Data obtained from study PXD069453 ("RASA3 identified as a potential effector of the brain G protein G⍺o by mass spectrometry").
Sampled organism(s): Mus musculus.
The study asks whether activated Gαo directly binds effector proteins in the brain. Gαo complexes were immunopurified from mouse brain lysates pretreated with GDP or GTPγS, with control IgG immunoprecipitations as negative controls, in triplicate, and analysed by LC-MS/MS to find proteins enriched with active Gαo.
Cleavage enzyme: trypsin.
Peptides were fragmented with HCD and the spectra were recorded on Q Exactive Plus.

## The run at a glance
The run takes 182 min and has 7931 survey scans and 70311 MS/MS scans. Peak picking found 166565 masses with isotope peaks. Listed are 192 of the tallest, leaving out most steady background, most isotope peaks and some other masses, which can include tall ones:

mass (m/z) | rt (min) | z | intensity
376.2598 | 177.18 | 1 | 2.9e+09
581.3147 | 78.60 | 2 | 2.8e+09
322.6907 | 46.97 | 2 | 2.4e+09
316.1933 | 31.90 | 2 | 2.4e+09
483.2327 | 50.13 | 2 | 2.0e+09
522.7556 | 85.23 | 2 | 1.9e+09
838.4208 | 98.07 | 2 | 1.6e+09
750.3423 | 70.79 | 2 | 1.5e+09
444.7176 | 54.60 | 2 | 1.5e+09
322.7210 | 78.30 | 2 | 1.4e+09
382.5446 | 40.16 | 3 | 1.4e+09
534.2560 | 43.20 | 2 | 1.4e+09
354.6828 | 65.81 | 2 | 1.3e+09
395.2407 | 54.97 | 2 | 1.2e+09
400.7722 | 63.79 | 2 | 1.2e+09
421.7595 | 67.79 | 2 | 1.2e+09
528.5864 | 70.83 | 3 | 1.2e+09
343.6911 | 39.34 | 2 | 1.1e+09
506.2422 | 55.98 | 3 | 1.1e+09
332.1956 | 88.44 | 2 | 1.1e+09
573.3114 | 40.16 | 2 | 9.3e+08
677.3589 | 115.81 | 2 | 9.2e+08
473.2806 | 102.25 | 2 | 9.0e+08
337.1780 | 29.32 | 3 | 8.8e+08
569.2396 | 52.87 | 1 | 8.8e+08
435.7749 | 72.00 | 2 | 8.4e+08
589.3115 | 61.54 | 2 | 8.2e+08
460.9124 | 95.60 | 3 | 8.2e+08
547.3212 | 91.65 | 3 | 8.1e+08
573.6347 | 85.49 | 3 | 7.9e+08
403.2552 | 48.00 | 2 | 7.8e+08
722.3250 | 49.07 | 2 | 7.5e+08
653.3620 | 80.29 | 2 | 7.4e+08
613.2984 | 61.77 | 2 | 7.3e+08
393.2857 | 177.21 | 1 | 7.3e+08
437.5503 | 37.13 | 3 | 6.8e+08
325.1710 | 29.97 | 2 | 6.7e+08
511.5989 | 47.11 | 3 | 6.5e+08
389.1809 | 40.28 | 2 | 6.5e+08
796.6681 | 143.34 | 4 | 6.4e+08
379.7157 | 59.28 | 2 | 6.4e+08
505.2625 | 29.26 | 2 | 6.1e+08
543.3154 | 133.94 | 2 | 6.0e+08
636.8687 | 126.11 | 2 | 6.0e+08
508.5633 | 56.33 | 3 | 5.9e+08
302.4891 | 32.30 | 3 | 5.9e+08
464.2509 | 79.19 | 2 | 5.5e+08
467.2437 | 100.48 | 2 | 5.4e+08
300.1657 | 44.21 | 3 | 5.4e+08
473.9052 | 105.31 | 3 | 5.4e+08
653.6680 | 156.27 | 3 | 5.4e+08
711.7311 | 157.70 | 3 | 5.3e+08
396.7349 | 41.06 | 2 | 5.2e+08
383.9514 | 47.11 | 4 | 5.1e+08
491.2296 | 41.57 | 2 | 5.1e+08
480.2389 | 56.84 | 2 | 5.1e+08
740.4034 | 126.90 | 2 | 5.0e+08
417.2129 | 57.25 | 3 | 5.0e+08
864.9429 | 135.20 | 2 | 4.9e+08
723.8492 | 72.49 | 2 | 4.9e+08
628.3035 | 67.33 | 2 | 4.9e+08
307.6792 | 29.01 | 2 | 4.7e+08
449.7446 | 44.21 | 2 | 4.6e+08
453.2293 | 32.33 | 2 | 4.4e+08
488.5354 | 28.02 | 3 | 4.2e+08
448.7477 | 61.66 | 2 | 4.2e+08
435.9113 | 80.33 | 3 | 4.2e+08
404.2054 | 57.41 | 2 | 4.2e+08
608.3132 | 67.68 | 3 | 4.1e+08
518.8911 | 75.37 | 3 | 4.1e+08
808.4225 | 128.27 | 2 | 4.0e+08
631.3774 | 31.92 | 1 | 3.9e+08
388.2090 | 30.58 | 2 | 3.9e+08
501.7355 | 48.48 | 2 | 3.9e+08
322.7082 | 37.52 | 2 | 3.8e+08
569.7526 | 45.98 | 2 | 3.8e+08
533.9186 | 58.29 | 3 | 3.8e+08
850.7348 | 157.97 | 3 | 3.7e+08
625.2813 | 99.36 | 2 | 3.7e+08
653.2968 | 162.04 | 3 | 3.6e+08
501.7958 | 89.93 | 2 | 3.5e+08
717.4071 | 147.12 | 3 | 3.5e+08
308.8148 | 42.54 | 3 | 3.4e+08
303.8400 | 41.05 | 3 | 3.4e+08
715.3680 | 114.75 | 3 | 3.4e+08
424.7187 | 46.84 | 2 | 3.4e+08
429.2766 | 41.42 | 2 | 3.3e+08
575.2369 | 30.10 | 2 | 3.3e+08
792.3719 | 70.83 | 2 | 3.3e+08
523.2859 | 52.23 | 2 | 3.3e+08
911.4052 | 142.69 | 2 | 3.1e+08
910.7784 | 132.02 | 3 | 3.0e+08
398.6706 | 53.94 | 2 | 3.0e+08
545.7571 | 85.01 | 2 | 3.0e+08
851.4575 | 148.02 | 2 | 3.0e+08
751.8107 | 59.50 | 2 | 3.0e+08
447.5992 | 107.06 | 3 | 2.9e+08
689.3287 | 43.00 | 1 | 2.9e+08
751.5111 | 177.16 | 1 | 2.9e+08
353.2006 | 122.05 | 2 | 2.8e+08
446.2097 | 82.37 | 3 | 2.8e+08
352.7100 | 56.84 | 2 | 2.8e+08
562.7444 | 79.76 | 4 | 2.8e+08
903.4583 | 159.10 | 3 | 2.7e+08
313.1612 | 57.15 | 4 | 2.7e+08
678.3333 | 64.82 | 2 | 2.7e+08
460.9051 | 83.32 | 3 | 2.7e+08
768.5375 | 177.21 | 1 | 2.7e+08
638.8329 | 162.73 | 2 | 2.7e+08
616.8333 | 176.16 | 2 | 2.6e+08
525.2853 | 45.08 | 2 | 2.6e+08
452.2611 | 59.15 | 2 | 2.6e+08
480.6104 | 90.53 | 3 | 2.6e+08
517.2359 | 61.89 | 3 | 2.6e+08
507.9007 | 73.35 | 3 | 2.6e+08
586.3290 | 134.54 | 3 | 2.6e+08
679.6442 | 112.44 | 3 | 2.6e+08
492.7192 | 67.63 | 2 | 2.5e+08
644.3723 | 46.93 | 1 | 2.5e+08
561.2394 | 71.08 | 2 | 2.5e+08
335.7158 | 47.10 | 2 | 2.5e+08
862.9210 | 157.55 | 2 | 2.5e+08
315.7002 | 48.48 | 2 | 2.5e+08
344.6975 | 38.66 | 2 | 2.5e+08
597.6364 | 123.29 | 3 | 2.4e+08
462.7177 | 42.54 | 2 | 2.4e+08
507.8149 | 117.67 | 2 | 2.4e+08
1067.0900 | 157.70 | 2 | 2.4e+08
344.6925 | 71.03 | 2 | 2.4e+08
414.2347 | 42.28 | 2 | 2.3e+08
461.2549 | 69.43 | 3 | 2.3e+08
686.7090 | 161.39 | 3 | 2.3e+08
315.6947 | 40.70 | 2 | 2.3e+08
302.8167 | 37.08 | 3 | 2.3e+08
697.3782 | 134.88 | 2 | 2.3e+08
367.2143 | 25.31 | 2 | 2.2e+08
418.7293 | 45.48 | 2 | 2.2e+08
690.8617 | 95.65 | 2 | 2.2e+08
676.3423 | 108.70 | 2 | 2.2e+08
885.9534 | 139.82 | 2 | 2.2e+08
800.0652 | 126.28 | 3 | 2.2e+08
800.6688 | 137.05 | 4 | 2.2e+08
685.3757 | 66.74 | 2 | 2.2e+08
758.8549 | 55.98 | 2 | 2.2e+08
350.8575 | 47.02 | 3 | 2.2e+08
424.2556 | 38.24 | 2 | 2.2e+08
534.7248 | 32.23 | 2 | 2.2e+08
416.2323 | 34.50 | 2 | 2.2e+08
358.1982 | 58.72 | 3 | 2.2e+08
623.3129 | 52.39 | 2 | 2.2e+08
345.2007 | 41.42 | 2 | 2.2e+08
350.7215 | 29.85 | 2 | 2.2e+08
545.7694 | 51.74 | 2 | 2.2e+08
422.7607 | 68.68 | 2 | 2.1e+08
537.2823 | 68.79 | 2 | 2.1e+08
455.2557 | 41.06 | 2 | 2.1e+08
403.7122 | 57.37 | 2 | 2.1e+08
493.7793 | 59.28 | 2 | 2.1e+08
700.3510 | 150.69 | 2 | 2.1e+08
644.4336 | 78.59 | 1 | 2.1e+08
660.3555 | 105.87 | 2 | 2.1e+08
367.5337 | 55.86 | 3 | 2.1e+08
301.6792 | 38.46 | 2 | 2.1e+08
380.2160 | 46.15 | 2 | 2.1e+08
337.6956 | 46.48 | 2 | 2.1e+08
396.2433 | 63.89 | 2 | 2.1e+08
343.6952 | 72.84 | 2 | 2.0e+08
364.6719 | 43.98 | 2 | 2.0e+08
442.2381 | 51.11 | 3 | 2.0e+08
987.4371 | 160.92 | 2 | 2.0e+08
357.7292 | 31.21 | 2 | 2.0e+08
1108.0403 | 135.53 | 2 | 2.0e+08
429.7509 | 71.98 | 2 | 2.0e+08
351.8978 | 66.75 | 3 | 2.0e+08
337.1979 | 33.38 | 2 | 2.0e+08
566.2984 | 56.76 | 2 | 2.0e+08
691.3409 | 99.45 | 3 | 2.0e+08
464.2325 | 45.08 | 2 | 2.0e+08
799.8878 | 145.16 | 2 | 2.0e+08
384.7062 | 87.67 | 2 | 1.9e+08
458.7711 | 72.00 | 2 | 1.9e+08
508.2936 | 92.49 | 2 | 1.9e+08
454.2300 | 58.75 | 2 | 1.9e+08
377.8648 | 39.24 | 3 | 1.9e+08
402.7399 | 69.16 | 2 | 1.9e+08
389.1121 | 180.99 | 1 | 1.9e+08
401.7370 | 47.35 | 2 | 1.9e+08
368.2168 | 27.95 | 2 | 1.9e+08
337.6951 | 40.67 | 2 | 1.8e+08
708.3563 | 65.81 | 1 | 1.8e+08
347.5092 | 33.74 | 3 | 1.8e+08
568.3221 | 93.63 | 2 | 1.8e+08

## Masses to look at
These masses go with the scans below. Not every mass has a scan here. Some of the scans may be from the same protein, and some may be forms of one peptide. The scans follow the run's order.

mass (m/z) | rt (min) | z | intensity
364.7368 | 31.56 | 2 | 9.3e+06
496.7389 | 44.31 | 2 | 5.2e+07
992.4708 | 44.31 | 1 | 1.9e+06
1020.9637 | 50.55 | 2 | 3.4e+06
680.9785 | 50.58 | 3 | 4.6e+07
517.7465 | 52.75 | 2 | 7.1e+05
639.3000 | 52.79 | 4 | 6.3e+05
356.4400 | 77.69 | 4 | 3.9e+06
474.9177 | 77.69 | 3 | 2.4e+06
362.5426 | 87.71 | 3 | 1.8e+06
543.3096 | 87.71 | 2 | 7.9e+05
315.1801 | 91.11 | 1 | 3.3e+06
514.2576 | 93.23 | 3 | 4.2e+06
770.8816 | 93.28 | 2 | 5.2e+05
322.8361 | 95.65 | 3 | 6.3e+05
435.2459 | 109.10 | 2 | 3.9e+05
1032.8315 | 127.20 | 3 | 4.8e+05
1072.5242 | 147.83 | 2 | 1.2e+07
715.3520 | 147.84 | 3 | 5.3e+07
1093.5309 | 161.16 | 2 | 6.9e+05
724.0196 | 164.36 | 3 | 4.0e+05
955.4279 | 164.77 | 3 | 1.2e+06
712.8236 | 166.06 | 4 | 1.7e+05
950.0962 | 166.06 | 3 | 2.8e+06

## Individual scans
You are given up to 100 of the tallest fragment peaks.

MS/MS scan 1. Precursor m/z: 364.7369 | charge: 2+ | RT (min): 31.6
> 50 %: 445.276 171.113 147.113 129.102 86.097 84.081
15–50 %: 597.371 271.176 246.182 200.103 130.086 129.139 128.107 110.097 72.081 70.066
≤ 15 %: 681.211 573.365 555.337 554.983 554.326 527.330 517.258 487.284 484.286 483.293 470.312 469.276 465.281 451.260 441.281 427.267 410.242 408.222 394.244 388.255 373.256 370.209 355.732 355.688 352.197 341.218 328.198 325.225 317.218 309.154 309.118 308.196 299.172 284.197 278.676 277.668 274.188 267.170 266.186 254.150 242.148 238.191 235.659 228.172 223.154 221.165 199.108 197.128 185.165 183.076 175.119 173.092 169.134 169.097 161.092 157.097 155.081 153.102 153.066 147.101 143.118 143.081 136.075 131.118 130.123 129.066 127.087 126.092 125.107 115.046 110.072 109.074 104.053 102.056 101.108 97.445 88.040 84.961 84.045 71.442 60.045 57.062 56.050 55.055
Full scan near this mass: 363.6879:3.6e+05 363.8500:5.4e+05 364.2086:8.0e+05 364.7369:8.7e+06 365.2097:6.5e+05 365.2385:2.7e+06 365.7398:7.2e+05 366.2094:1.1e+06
Potential peptides:
1. [+42.0106]-LKGAAVK (0.80)
2. something unlisted (0.20)
From: Calcium/calmodulin-dependent protein kinase type II subunit alpha (Camk2a, P11798), if the peptide is right
Fragment annotation:
y1 147.113
y2 246.182
y3 317.218
y4 388.255
y5 445.276
b2 284.197
b3 341.218
b5 483.293
b5++ 242.148
y1-H2O 129.102
y1-NH3 130.086
y2-H2O 228.172
y6-NH3++ 278.676
b2-H2O 266.186
b2-NH3 267.170
b4-H2O 394.244
b5-H2O 465.281
a1 128.107
prec-H2O++ 355.732
int. GAA 200.103
int. GAAV 299.172
int. KGAA 328.198
imm V 72.081
imm K-NH3 84.081
imm L/I 86.097
imm K 101.108

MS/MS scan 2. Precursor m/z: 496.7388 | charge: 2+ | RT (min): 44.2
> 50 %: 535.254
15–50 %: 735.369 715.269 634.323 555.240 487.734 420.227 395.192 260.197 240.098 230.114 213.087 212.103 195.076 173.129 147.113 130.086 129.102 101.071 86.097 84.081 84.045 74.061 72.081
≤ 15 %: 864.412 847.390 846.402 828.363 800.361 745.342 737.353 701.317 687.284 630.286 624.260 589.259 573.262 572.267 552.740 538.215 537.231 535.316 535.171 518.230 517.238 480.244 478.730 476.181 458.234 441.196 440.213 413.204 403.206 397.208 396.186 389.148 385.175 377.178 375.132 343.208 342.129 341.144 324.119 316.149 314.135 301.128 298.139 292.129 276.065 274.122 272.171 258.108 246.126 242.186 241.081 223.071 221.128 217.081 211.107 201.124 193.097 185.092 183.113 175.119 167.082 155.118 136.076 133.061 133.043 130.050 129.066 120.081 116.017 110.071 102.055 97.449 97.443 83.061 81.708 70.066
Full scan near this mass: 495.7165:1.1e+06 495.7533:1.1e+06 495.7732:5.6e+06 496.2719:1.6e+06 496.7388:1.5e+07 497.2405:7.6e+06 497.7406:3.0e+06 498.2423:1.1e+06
Potential peptides:
1. QETVDC[+57.0215]LK (0.99)
From: Calcium/calmodulin-dependent protein kinase type II subunit alpha (Camk2a, P11798) (or a close relative)
Fragment annotation:
y1 147.113
y2 260.197
y3 420.227
y4 535.254
y5 634.323
y6 735.369
y7 864.412
b2 258.108
y1-H2O 129.102
y1-NH3 130.086
y2-H2O 242.186
y4-H2O 517.238
y4-NH3 518.230
y7-H2O 846.402
y7-NH3 847.390
b2-H2O 240.098
b2-NH3 241.081
b3-H2O 341.144
b3-NH3 342.129
b4-H2O 440.213
b4-NH3 441.196
b5-H2O 555.240
b6-H2O 715.269
b7-H2O 828.363
a1 101.071
a2 230.114
prec-H2O++ 487.734
int. TV-CO 173.129
int. TV-H2O 183.113
int. TV 201.124
int. C[+57.0215]L-CO 246.126
int. C[+57.0215]L 274.122
int. DC[+57.0215] 276.065
int. TVD-H2O 298.139
int. TVD 316.149
int. VDC[+57.0215] 375.132
int. DC[+57.0215]L 389.148
int. TVDC[+57.0215] 476.181
imm V 72.081
imm T 74.061
imm E-H2O 84.045
imm K-NH3 84.081
imm L/I 86.097
imm E 102.055
imm C(cam) 133.043

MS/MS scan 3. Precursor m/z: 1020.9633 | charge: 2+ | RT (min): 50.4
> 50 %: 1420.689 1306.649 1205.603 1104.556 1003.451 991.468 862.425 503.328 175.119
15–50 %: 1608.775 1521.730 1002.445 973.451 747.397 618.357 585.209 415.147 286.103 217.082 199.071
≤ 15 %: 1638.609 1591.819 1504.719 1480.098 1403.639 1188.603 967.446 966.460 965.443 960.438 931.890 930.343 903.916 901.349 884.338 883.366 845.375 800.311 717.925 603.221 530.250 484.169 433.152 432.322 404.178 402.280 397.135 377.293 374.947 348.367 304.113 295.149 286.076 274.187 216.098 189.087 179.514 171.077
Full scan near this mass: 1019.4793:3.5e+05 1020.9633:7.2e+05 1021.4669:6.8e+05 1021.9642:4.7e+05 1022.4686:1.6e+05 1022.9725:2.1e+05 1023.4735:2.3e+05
Potential peptides:
1. ESSESTNTTIEDEDTKVR (0.99)
From: Calcium/calmodulin-dependent protein kinase type II subunit alpha (Camk2a, P11798)
Fragment annotation:
y1 175.119
y2 274.187
y3 402.280
y4 503.328
y5 618.357
y6 747.397
y7 862.425
y8 991.468
y9 1104.556
y10 1205.603
y11 1306.649
y12 1420.689
y13 1521.730
y14 1608.775
b2 217.082
b3 304.113
b4 433.152
y8-H2O 973.451
y13-NH3 1504.719
y16-H2O++ 903.916
b2-H2O 199.071
b3-H2O 286.103
b4-H2O 415.147
b6-H2O 603.221
a2 189.087
int. TN 216.098
int. STNT 404.178

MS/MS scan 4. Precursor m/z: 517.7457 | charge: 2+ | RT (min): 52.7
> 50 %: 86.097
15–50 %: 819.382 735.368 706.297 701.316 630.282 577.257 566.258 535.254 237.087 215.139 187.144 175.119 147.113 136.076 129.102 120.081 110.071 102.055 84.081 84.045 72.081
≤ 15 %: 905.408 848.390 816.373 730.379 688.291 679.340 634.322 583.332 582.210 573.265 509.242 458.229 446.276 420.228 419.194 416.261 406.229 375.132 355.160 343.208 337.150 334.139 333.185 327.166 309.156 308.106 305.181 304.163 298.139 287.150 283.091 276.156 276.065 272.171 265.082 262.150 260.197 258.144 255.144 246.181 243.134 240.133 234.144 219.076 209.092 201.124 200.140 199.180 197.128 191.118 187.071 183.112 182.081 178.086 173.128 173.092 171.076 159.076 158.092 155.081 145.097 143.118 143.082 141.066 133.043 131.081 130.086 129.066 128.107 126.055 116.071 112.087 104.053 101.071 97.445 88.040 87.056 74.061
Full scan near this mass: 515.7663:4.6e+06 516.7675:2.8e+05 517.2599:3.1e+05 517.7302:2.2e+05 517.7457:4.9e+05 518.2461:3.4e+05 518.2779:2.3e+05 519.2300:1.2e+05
Against scan 2, the neutral mass is about 42.01 Da heavier. Shared peaks include scan 2's y1, y2, y3, y4, y5 and y6.
Potential peptides:
1. [+42.0106]-QETVDC[+57.0215]LK (0.85)
2. something unlisted (0.15)
From: Calcium/calmodulin-dependent protein kinase type II subunit alpha (Camk2a, P11798) (or a close relative)
Fragment annotation:
y1 147.113
y2 260.197
y3 420.228
y4 535.254
y5 634.322
y6 735.368
b1 171.076
y1-H2O 129.102
y1-NH3 130.086
b2-NH3 283.091
a1 143.082
int. VDC[+57.0215] 375.132
imm V 72.081
imm T 74.061
imm E-H2O 84.045
imm K-NH3 84.081
imm L/I 86.097
imm D 88.040
imm Q 101.071
imm E 102.055
imm C(cam) 133.043

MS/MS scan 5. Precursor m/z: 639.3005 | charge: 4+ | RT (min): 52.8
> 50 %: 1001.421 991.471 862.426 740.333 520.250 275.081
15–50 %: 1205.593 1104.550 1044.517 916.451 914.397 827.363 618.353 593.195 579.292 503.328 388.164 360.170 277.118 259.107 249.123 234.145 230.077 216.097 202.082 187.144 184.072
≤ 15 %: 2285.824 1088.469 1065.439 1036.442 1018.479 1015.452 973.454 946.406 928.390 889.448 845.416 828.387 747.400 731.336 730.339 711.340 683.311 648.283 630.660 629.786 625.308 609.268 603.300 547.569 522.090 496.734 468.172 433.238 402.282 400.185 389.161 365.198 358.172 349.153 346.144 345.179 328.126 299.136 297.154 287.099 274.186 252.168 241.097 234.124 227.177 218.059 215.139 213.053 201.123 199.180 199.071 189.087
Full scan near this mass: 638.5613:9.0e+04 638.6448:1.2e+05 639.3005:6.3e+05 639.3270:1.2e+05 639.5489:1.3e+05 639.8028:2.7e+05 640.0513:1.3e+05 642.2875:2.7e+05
Compared with scan 3, this peptide measures about 513.26 Da heavier. Shared peaks include that scan's y3, y4, y5, y6, y7, y8, y9 and y10. Moved by the same mass: scan 3's b2 to 730.339 (b7 here), b4 to 946.406 (b9 here).
Potential peptides:
1. NDGVKESSESTNTTIEDEDTKVR (0.99)
From: Calcium/calmodulin-dependent protein kinase type II subunit alpha (Camk2a, P11798)
Fragment annotation:
y2 274.186
y3 402.282
y4 503.328
y4++ 252.168
y5 618.353
y6 747.400
y7 862.426
y8 991.471
y9 1104.550
y10 1205.593
y10++ 603.300
b2 230.077
b3 287.099
b7 730.339
b9 946.406
y6-H2O++ 365.198
y8-H2O 973.454
b2-NH3 213.053
b5-NH3++ 249.123
b8-H2O++ 400.185
b9-H2O 928.390
a2 202.082
a3 259.107
int. KES 345.179

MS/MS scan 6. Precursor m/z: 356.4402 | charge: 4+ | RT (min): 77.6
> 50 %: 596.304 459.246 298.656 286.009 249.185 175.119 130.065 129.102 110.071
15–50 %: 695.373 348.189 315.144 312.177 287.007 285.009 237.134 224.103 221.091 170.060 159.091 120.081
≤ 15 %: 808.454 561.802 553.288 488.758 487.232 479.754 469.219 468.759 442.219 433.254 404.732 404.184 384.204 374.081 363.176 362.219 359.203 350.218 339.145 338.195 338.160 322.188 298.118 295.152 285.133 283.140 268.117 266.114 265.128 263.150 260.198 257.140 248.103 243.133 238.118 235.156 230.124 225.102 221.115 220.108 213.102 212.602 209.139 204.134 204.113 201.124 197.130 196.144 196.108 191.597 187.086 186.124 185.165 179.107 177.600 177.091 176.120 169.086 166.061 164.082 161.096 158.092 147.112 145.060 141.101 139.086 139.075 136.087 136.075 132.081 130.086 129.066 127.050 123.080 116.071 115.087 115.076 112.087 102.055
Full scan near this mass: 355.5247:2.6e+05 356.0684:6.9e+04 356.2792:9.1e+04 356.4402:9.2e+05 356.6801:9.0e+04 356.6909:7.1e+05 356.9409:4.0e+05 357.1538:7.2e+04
Potential peptides:
1. DGKWQIVHFHR (0.99)
From: Calcium/calmodulin-dependent protein kinase type II subunit alpha (Camk2a, P11798)
Fragment annotation:
y1 175.119
y2 312.177
y3 459.246
y3++ 230.124
y4 596.304
y4++ 298.656
y5 695.373
y5++ 348.189
y6 808.454
y6++ 404.732
y7++ 468.759
y8++ 561.802
b4 487.232
y1-NH3 158.092
y2-NH3 295.152
y3-NH3 442.219
y8-NH3++ 553.288
b3-H2O 283.140
b4-H2O 469.219
a2 145.060
int. GK 186.124
int. VH-CO 209.139
int. VH 237.134
int. HF-CO 257.140
int. HF 285.133
int. WQ 315.144
int. IVH 350.218
int. VHF 384.204
imm H 110.071
imm R-NH3 112.087
imm F 120.081
imm W 159.091
y1 M+1 176.120

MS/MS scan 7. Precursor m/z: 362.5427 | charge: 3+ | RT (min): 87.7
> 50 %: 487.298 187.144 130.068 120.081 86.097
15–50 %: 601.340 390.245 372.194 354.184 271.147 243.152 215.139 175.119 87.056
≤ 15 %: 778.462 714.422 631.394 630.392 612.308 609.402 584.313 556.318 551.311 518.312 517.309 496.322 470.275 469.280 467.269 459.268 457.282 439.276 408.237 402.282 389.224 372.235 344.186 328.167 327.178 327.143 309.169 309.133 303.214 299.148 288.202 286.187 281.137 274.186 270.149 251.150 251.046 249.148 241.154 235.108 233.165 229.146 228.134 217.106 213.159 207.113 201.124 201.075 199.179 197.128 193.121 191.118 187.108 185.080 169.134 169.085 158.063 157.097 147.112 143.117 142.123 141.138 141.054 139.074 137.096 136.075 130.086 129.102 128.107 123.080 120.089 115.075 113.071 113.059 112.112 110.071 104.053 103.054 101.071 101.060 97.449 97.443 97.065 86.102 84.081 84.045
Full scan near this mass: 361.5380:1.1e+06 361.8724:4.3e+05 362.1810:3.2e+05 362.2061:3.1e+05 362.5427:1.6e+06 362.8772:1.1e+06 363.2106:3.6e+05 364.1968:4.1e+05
Potential peptides:
1. [+26.0157]-MLTINPSKR (0.90)
From: Calcium/calmodulin-dependent protein kinase type II subunit alpha (Camk2a, P11798)
Fragment annotation:
y1 175.119
y2 303.214
y3 390.245
y4 487.298
y5 601.340
y6 714.422
y7++ 408.237
b1 158.063
b2 271.147
b3 372.194
y2-NH3 286.187
y3-H2O 372.235
y4-NH3 470.275
y5-NH3 584.313
b3-H2O 354.184
b4-H2O 467.269
a1 130.068
a2 243.152
int. LT-CO 187.144
int. LT-H2O 197.128
int. LT 215.139
int. IN 228.134
imm K-NH3 84.081
imm L/I 86.097
imm N 87.056
imm M 104.053

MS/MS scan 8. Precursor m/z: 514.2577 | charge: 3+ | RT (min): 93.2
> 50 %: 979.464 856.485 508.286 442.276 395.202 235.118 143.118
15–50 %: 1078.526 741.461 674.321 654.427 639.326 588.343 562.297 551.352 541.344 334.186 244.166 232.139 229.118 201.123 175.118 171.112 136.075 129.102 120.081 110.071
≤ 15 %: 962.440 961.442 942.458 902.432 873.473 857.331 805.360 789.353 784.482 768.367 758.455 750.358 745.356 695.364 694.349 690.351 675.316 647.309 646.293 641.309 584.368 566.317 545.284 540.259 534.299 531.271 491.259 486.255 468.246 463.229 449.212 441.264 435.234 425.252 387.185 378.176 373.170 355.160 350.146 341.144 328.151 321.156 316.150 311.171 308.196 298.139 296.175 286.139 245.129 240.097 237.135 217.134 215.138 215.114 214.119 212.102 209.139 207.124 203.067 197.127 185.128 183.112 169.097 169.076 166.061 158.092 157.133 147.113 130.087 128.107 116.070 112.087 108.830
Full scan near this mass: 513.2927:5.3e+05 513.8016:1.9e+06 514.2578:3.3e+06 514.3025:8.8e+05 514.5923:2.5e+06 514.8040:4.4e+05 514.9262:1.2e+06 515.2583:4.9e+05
Potential peptides:
1. IDPHVPNEMLYGR (0.99)
From: Glutathione S-transferase LANCL1 (Lancl1, O89112)
Fragment annotation:
y1 175.118
y2 232.139
y3 395.202
y4 508.286
y5 639.326
y6 768.367
y8 979.464
y9 1078.526
b2 229.118
b4 463.229
b5 562.297
b8 902.432
y1-NH3 158.092
y2-NH3 215.114
y3-NH3 378.176
y4-NH3 491.259
y6-H2O 750.358
y8-NH3 962.440
b12-NH3++ 675.316
a2 201.123
a4 435.234
a5 534.299
int. VPN 311.171
int. PHV 334.186
int. PNE 341.144
int. DPH 350.146
int. DPHV 449.212
int. PHVPN 545.284
int. PHVPNE 674.321
imm H 110.071
imm R-NH3 112.087
imm Y 136.075
Looks chimeric with: AVDSLVPIGR/2 at m/z 513.80, with b2 171.112, b3 286.139, b4 373.170, y4 442.276, b5 486.255, y5 541.344, y6 654.427, y7 741.461, y8 856.485

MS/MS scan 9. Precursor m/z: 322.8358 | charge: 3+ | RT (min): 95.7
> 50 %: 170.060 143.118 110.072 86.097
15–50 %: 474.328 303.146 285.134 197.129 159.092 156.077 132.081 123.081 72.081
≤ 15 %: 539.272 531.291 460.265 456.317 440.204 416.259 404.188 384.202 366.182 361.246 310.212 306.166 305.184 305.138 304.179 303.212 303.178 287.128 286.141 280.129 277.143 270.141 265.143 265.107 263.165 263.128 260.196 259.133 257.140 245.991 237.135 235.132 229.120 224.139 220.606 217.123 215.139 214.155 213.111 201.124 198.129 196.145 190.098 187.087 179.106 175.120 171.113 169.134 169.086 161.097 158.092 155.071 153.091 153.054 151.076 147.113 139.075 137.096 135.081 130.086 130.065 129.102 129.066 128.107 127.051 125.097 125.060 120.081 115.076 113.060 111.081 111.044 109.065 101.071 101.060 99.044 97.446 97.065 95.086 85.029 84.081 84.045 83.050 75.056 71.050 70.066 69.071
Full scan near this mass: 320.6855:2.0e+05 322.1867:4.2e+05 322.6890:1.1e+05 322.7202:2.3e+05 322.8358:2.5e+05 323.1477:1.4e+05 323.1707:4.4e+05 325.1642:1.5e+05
Potential peptides:
1. WQIVHFH (0.30)
2. something unlisted (0.70)
From: Calcium/calmodulin-dependent protein kinase type II subunit alpha (Camk2a, P11798), if the peptide is right
Fragment annotation:
y1 156.077
y2 303.146
y3 440.204
y3++ 220.606
y4 539.272
y4++ 270.141
y2-H2O 285.134
int. VHF 384.202
imm V 72.081
imm Q-NH3 84.045
imm L/I 86.097
imm Q 101.071
imm H 110.072
imm F 120.081
imm W 159.092

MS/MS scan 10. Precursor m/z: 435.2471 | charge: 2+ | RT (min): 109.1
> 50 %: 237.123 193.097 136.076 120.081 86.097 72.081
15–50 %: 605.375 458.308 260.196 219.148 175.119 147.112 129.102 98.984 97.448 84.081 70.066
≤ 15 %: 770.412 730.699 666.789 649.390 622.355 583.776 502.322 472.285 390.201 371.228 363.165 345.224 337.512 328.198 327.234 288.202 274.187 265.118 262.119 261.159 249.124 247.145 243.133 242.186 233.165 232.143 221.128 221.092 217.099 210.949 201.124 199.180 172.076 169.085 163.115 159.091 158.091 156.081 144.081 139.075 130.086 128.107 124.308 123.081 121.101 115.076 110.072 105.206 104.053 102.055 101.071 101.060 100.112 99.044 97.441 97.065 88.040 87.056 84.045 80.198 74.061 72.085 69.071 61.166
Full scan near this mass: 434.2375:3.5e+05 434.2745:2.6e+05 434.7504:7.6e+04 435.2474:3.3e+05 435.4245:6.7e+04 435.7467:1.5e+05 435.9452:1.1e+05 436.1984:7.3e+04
Potential peptides:
1. TYFLLGR (0.99)
From: Adenylate cyclase type 8 (Adcy8, P97490)
Fragment annotation:
y1 175.119
y2 232.143
y3 345.224
y4 458.308
y5 605.375
b2 265.118
y1-NH3 158.091
y3-NH3 328.198
a1 74.061
a2 237.123
int. FL-CO 233.165
int. FL 261.159
imm L/I 86.097
imm F 120.081
imm Y 136.076

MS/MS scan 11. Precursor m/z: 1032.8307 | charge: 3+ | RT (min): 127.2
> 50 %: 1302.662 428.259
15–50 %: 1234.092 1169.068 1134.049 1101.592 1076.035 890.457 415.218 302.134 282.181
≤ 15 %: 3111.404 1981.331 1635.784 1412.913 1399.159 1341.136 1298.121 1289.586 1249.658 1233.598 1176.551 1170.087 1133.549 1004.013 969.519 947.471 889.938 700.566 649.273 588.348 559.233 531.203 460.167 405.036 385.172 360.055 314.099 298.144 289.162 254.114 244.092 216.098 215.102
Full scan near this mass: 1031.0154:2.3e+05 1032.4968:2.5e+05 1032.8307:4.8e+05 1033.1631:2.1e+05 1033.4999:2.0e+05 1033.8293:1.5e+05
Potential peptides: not identified

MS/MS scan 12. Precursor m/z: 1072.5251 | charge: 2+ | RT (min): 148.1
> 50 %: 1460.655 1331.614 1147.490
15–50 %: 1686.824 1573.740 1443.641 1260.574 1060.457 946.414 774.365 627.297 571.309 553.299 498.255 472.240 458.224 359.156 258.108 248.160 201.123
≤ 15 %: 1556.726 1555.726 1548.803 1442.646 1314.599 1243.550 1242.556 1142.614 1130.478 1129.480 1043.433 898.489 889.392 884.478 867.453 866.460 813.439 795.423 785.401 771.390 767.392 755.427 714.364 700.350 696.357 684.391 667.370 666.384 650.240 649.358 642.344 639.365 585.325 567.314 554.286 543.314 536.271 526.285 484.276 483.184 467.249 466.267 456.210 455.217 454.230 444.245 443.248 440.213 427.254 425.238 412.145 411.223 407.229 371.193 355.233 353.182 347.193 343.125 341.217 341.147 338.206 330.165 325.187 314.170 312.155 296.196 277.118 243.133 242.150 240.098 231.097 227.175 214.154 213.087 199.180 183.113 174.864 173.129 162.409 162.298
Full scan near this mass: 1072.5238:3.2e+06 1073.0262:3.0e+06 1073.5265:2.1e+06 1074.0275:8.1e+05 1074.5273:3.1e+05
Potential peptides:
1. VTEQLIEAISNGDFESYTK (0.99)
From: Calcium/calmodulin-dependent protein kinase type II subunit alpha (Camk2a, P11798)
Fragment annotation:
y2 248.160
y3 411.223
y4 498.255
y5 627.297
y6 774.365
y7 889.392
y8 946.414
y9 1060.457
y10 1147.490
y11 1260.574
y12 1331.614
y13 1460.655
y14 1573.740
y15 1686.824
b2 201.123
b3 330.165
b4 458.224
b5 571.309
b6 684.391
b7 813.439
b8 884.478
y9-NH3 1043.433
y10-H2O 1129.480
y11-H2O 1242.556
y11-NH3 1243.550
y13-H2O 1442.646
y14-H2O 1555.726
b2-H2O 183.113
b3-H2O 312.155
b4-H2O 440.213
b5-H2O 553.299
b5-NH3 554.286
b6-H2O 666.384
b6-NH3 667.370
b7-H2O 795.423
b8-H2O 866.460
b8-NH3 867.453
a2 173.129
a5 543.314
int. LI-CO 199.180
int. TE-H2O 213.087
int. QL-CO 214.154
int. LI 227.175
int. TE 231.097
int. EQ-H2O 240.098
int. QL 242.150
int. IE 243.133
int. EQ 258.108
int. FE 277.118
int. IEA 314.170
int. TEQ-H2O 341.147
int. EQL-H2O 353.182
int. QLI 355.233
int. TEQ 359.156
int. EQL 371.193
int. LIEA 427.254
int. TEQL 472.240
int. EQLI 484.276
y10-H2O M+1 1130.478
y13-H2O M+1 1443.641
y14-H2O M+1 1556.726

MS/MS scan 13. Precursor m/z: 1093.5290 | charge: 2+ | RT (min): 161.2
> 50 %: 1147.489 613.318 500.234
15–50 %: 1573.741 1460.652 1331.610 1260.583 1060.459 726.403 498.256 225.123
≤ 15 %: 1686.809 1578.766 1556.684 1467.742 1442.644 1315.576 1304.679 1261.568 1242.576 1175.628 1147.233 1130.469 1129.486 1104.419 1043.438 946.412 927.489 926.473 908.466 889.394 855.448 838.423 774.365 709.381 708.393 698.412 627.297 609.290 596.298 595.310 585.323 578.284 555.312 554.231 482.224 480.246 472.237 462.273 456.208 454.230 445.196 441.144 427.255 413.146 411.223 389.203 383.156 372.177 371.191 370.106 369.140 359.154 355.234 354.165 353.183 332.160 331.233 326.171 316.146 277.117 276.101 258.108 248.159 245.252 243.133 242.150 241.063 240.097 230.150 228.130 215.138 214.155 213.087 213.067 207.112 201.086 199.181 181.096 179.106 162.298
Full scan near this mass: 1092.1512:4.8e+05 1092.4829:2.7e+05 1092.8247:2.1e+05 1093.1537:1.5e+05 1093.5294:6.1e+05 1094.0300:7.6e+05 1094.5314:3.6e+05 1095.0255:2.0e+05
Compared with scan 12, this peptide measures about 42.01 Da heavier. The peaks in common include scan 12's y8, y9, y10, y11, y12, y13, y14 and y15. Shifted by that mass: scan 12's b2 to 243.133, b3 to 372.177, b4 to 500.234, b5 to 613.318, b6 to 726.403.
Potential peptides:
1. [+42.0106]-VTEQLIEAISNGDFESYTK (0.65)
2. something unlisted (0.35)
From: Calcium/calmodulin-dependent protein kinase type II subunit alpha (Camk2a, P11798), if the peptide is right
Fragment annotation:
y2 248.159
y3 411.223
y4 498.256
y5 627.297
y6 774.365
y7 889.394
y8 946.412
y9 1060.459
y10 1147.489
y11 1260.583
y12 1331.610
y13 1460.652
y14 1573.741
y15 1686.809
b2 243.133
b3 372.177
b4 500.234
b5 613.318
b6 726.403
b7 855.448
b8 926.473
y2-H2O 230.150
y4-H2O 480.246
y5-H2O 609.290
y9-NH3 1043.438
y10-H2O 1129.486
y10-NH3 1130.469
y13-H2O 1442.644
b2-H2O 225.123
b3-H2O 354.165
b4-H2O 482.224
b5-H2O 595.310
b5-NH3 596.298
b6-H2O 708.393
b6-NH3 709.381
b7-NH3 838.423
b8-H2O 908.466
a2 215.138
a4 472.237
a5 585.323
a6 698.412
int. EA 201.086
int. QL-CO 214.155
int. EQ-H2O 240.097
int. QL 242.150
int. EQ 258.108
int. FE 277.117
int. EQL-H2O 353.183
int. QLI 355.234
int. TEQ 359.154
int. EQL 371.191
int. LIEA 427.255

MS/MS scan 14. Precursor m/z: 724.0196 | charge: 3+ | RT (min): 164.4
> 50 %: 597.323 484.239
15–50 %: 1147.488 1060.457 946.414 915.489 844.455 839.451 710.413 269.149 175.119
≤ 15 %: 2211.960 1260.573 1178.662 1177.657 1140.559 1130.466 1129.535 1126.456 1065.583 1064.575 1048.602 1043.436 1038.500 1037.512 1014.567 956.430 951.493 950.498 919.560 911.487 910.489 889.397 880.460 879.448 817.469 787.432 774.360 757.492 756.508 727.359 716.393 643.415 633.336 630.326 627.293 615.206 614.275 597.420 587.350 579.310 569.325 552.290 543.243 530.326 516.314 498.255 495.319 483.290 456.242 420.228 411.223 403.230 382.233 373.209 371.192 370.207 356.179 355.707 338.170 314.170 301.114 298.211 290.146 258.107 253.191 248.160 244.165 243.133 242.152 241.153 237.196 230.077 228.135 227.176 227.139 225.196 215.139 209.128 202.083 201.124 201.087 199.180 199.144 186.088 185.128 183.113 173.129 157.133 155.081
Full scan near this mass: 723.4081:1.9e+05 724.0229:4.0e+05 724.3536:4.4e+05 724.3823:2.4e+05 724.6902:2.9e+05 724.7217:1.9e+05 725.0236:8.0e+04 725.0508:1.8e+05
Against scan 12, this peptide measures about 26.00 Da heavier. Recurring here: that scan's y4, y5, y6, y7, y8, y9, y10 and y11. Moved by the same mass: that scan's b5 to 597.323, b7 to 839.451, b8 to 910.489.
Potential peptides:
1. [+26.0157]-VTEQLIEAISNGDFESYTK (0.90)
From: Calcium/calmodulin-dependent protein kinase type II subunit alpha (Camk2a, P11798)
Fragment annotation:
y2 248.160
y3 411.223
y4 498.255
y5 627.293
y6 774.360
y7 889.397
y8 946.414
y9 1060.457
y10 1147.488
y11 1260.573
b2 227.139
b3 356.179
b4 484.239
b5 597.323
b6 710.413
b7 839.451
b8 910.489
y9-NH3 1043.436
y10-NH3 1130.466
b2-H2O 209.128
b3-H2O 338.170
b5-H2O 579.310
a2 199.144
a4 456.242
a5 569.325
int. AI-CO 157.133
int. IS-CO 173.129
int. IS-H2O 183.113
int. AI 185.128
int. LI-CO 199.180
int. EA 201.087
int. IS 201.124
int. SN 202.083
int. IE-CO 215.139
int. LI 227.176
int. QL 242.152
int. IE 243.133
int. EQ 258.107
int. IEA 314.170
int. EQL 371.192

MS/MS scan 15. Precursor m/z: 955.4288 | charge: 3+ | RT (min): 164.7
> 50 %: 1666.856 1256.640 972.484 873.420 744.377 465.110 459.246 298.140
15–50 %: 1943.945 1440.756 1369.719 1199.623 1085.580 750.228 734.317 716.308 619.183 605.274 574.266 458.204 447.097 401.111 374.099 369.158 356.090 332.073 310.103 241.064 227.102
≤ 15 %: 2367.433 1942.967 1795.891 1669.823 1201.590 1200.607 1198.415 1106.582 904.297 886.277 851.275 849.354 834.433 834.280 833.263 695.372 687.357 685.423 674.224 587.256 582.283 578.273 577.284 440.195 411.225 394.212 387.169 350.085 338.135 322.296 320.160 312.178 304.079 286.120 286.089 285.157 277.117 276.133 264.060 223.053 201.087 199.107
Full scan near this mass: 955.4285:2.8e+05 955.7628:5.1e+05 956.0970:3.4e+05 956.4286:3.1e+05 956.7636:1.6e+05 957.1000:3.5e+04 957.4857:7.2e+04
Potential peptides:
1. [+42.0106]-M[+15.9949]C[+57.0215]DPGMTAFEPEALGNLVEGLDFHR (0.90)
From: Calcium/calmodulin-dependent protein kinase type II subunit alpha (Camk2a, P11798)
Fragment annotation:
y2 312.178
y3 459.246
y4 574.266
y5 687.357
y6 744.377
y7 873.420
y8 972.484
y9 1085.580
y10 1199.623
y11 1256.640
y12 1369.719
y13 1440.756
y15 1666.856
y16 1795.891
y17 1942.967
b2 350.085
b3 465.110
b5 619.183
b6 750.228
b7 851.275
b10 1198.415
b2-H2O 332.073
b3-CH4SO 401.111
b3-H2O 447.097
b7-H2O 833.263
b8-H2O 904.297
int. EP-CO 199.107
int. EA 201.087
int. EP 227.102
int. FE 277.117
int. LGN 285.157
int. PGM 286.120
int. PEA 298.140
int. TAF 320.160
int. PGMT 387.169
int. PEAL 411.225
int. PGMTA 458.204
int. PEALGN 582.283
int. PGMTAF 605.274

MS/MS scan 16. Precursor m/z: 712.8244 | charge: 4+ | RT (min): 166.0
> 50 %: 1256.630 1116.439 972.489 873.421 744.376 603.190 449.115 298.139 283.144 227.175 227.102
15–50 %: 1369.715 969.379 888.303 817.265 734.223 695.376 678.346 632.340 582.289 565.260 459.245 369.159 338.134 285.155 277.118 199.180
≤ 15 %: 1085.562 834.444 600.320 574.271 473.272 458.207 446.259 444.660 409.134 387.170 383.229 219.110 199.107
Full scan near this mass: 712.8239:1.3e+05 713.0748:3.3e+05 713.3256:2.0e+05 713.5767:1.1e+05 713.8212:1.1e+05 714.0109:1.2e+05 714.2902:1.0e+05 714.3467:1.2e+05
Relative to scan 15, this peptide measures about 16.00 Da lighter. Shared peaks include scan 15's y3, y4, y6, y7, y8, y9, y11 and y12. Shifted by that mass: scan 15's b3 to 449.115, b5 to 603.190, b6 to 734.223.
Potential peptides:
1. [+26.0157]-M[+15.9949]C[+57.0215]DPGMTAFEPEALGNLVEGLDFHR (0.85)
2. something unlisted (0.15)
From: Calcium/calmodulin-dependent protein kinase type II subunit alpha (Camk2a, P11798)
Fragment annotation:
y3 459.245
y4 574.271
y6 744.376
y7 873.421
y8 972.489
y9 1085.562
y10++ 600.320
y11 1256.630
y12 1369.715
b3 449.115
b5 603.190
b6 734.223
b7-H2O 817.265
b8-H2O 888.303
int. EP-CO 199.107
int. AF 219.110
int. EP 227.102
int. FE 277.118
int. LGN 285.155
int. PEA 298.139
int. PGMT 387.170
int. PGMTA 458.207
int. PEALGN 582.289

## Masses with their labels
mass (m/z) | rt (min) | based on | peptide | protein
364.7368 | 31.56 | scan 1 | [+42.0106]-LKGAAVK (uncertain) | Camk2a, if the peptide is right
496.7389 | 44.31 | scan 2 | QETVDC[+57.0215]LK | Camk2a (or a close relative)
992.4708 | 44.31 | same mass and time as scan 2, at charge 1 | QETVDC[+57.0215]LK | Camk2a (or a close relative)
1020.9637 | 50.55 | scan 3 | ESSESTNTTIEDEDTKVR | Camk2a
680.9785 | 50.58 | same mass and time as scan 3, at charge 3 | ESSESTNTTIEDEDTKVR | Camk2a
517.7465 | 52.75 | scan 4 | [+42.0106]-QETVDC[+57.0215]LK | Camk2a (or a close relative)
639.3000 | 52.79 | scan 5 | NDGVKESSESTNTTIEDEDTKVR | Camk2a
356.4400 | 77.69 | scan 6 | DGKWQIVHFHR | Camk2a
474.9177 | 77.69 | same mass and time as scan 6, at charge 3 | DGKWQIVHFHR | Camk2a
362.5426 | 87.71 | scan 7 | [+26.0157]-MLTINPSKR | Camk2a
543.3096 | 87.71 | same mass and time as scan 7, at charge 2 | [+26.0157]-MLTINPSKR | Camk2a
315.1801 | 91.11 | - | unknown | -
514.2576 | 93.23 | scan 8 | IDPHVPNEMLYGR | Lancl1
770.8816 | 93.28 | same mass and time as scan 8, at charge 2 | IDPHVPNEMLYGR | Lancl1
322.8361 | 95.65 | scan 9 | WQIVHFH (only a guess) | Camk2a, if the peptide is right
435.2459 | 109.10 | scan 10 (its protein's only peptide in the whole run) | TYFLLGR | Adcy8 (rests on one peptide)
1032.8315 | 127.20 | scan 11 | unknown | -
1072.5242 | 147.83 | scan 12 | VTEQLIEAISNGDFESYTK | Camk2a
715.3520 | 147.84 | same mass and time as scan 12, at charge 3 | VTEQLIEAISNGDFESYTK | Camk2a
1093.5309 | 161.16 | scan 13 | [+42.0106]-VTEQLIEAISNGDFESYTK (uncertain) | Camk2a, if the peptide is right
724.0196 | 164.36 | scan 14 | [+26.0157]-VTEQLIEAISNGDFESYTK | Camk2a
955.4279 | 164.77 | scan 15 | [+42.0106]-M[+15.9949]C[+57.0215]DPGMTAFEPEALGNLVEGLDFHR | Camk2a
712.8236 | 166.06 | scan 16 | [+26.0157]-M[+15.9949]C[+57.0215]DPGMTAFEPEALGNLVEGLDFHR | Camk2a
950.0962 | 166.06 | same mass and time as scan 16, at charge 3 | [+26.0157]-M[+15.9949]C[+57.0215]DPGMTAFEPEALGNLVEGLDFHR | Camk2a

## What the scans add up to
- Scans 2, 3, 4, 5, 6, 7, 12, 14, 15 and 16: 7 peptides of Calcium/calmodulin-dependent protein kinase type II subunit alpha (Camk2a, P11798). These scans cover residues 251-259, 284-291, 324-346, 353-396 and 459-469 of its 478 residues. 1 of the peptides could also come from a close relative. Scans 1, 9 and 13 may belong here too.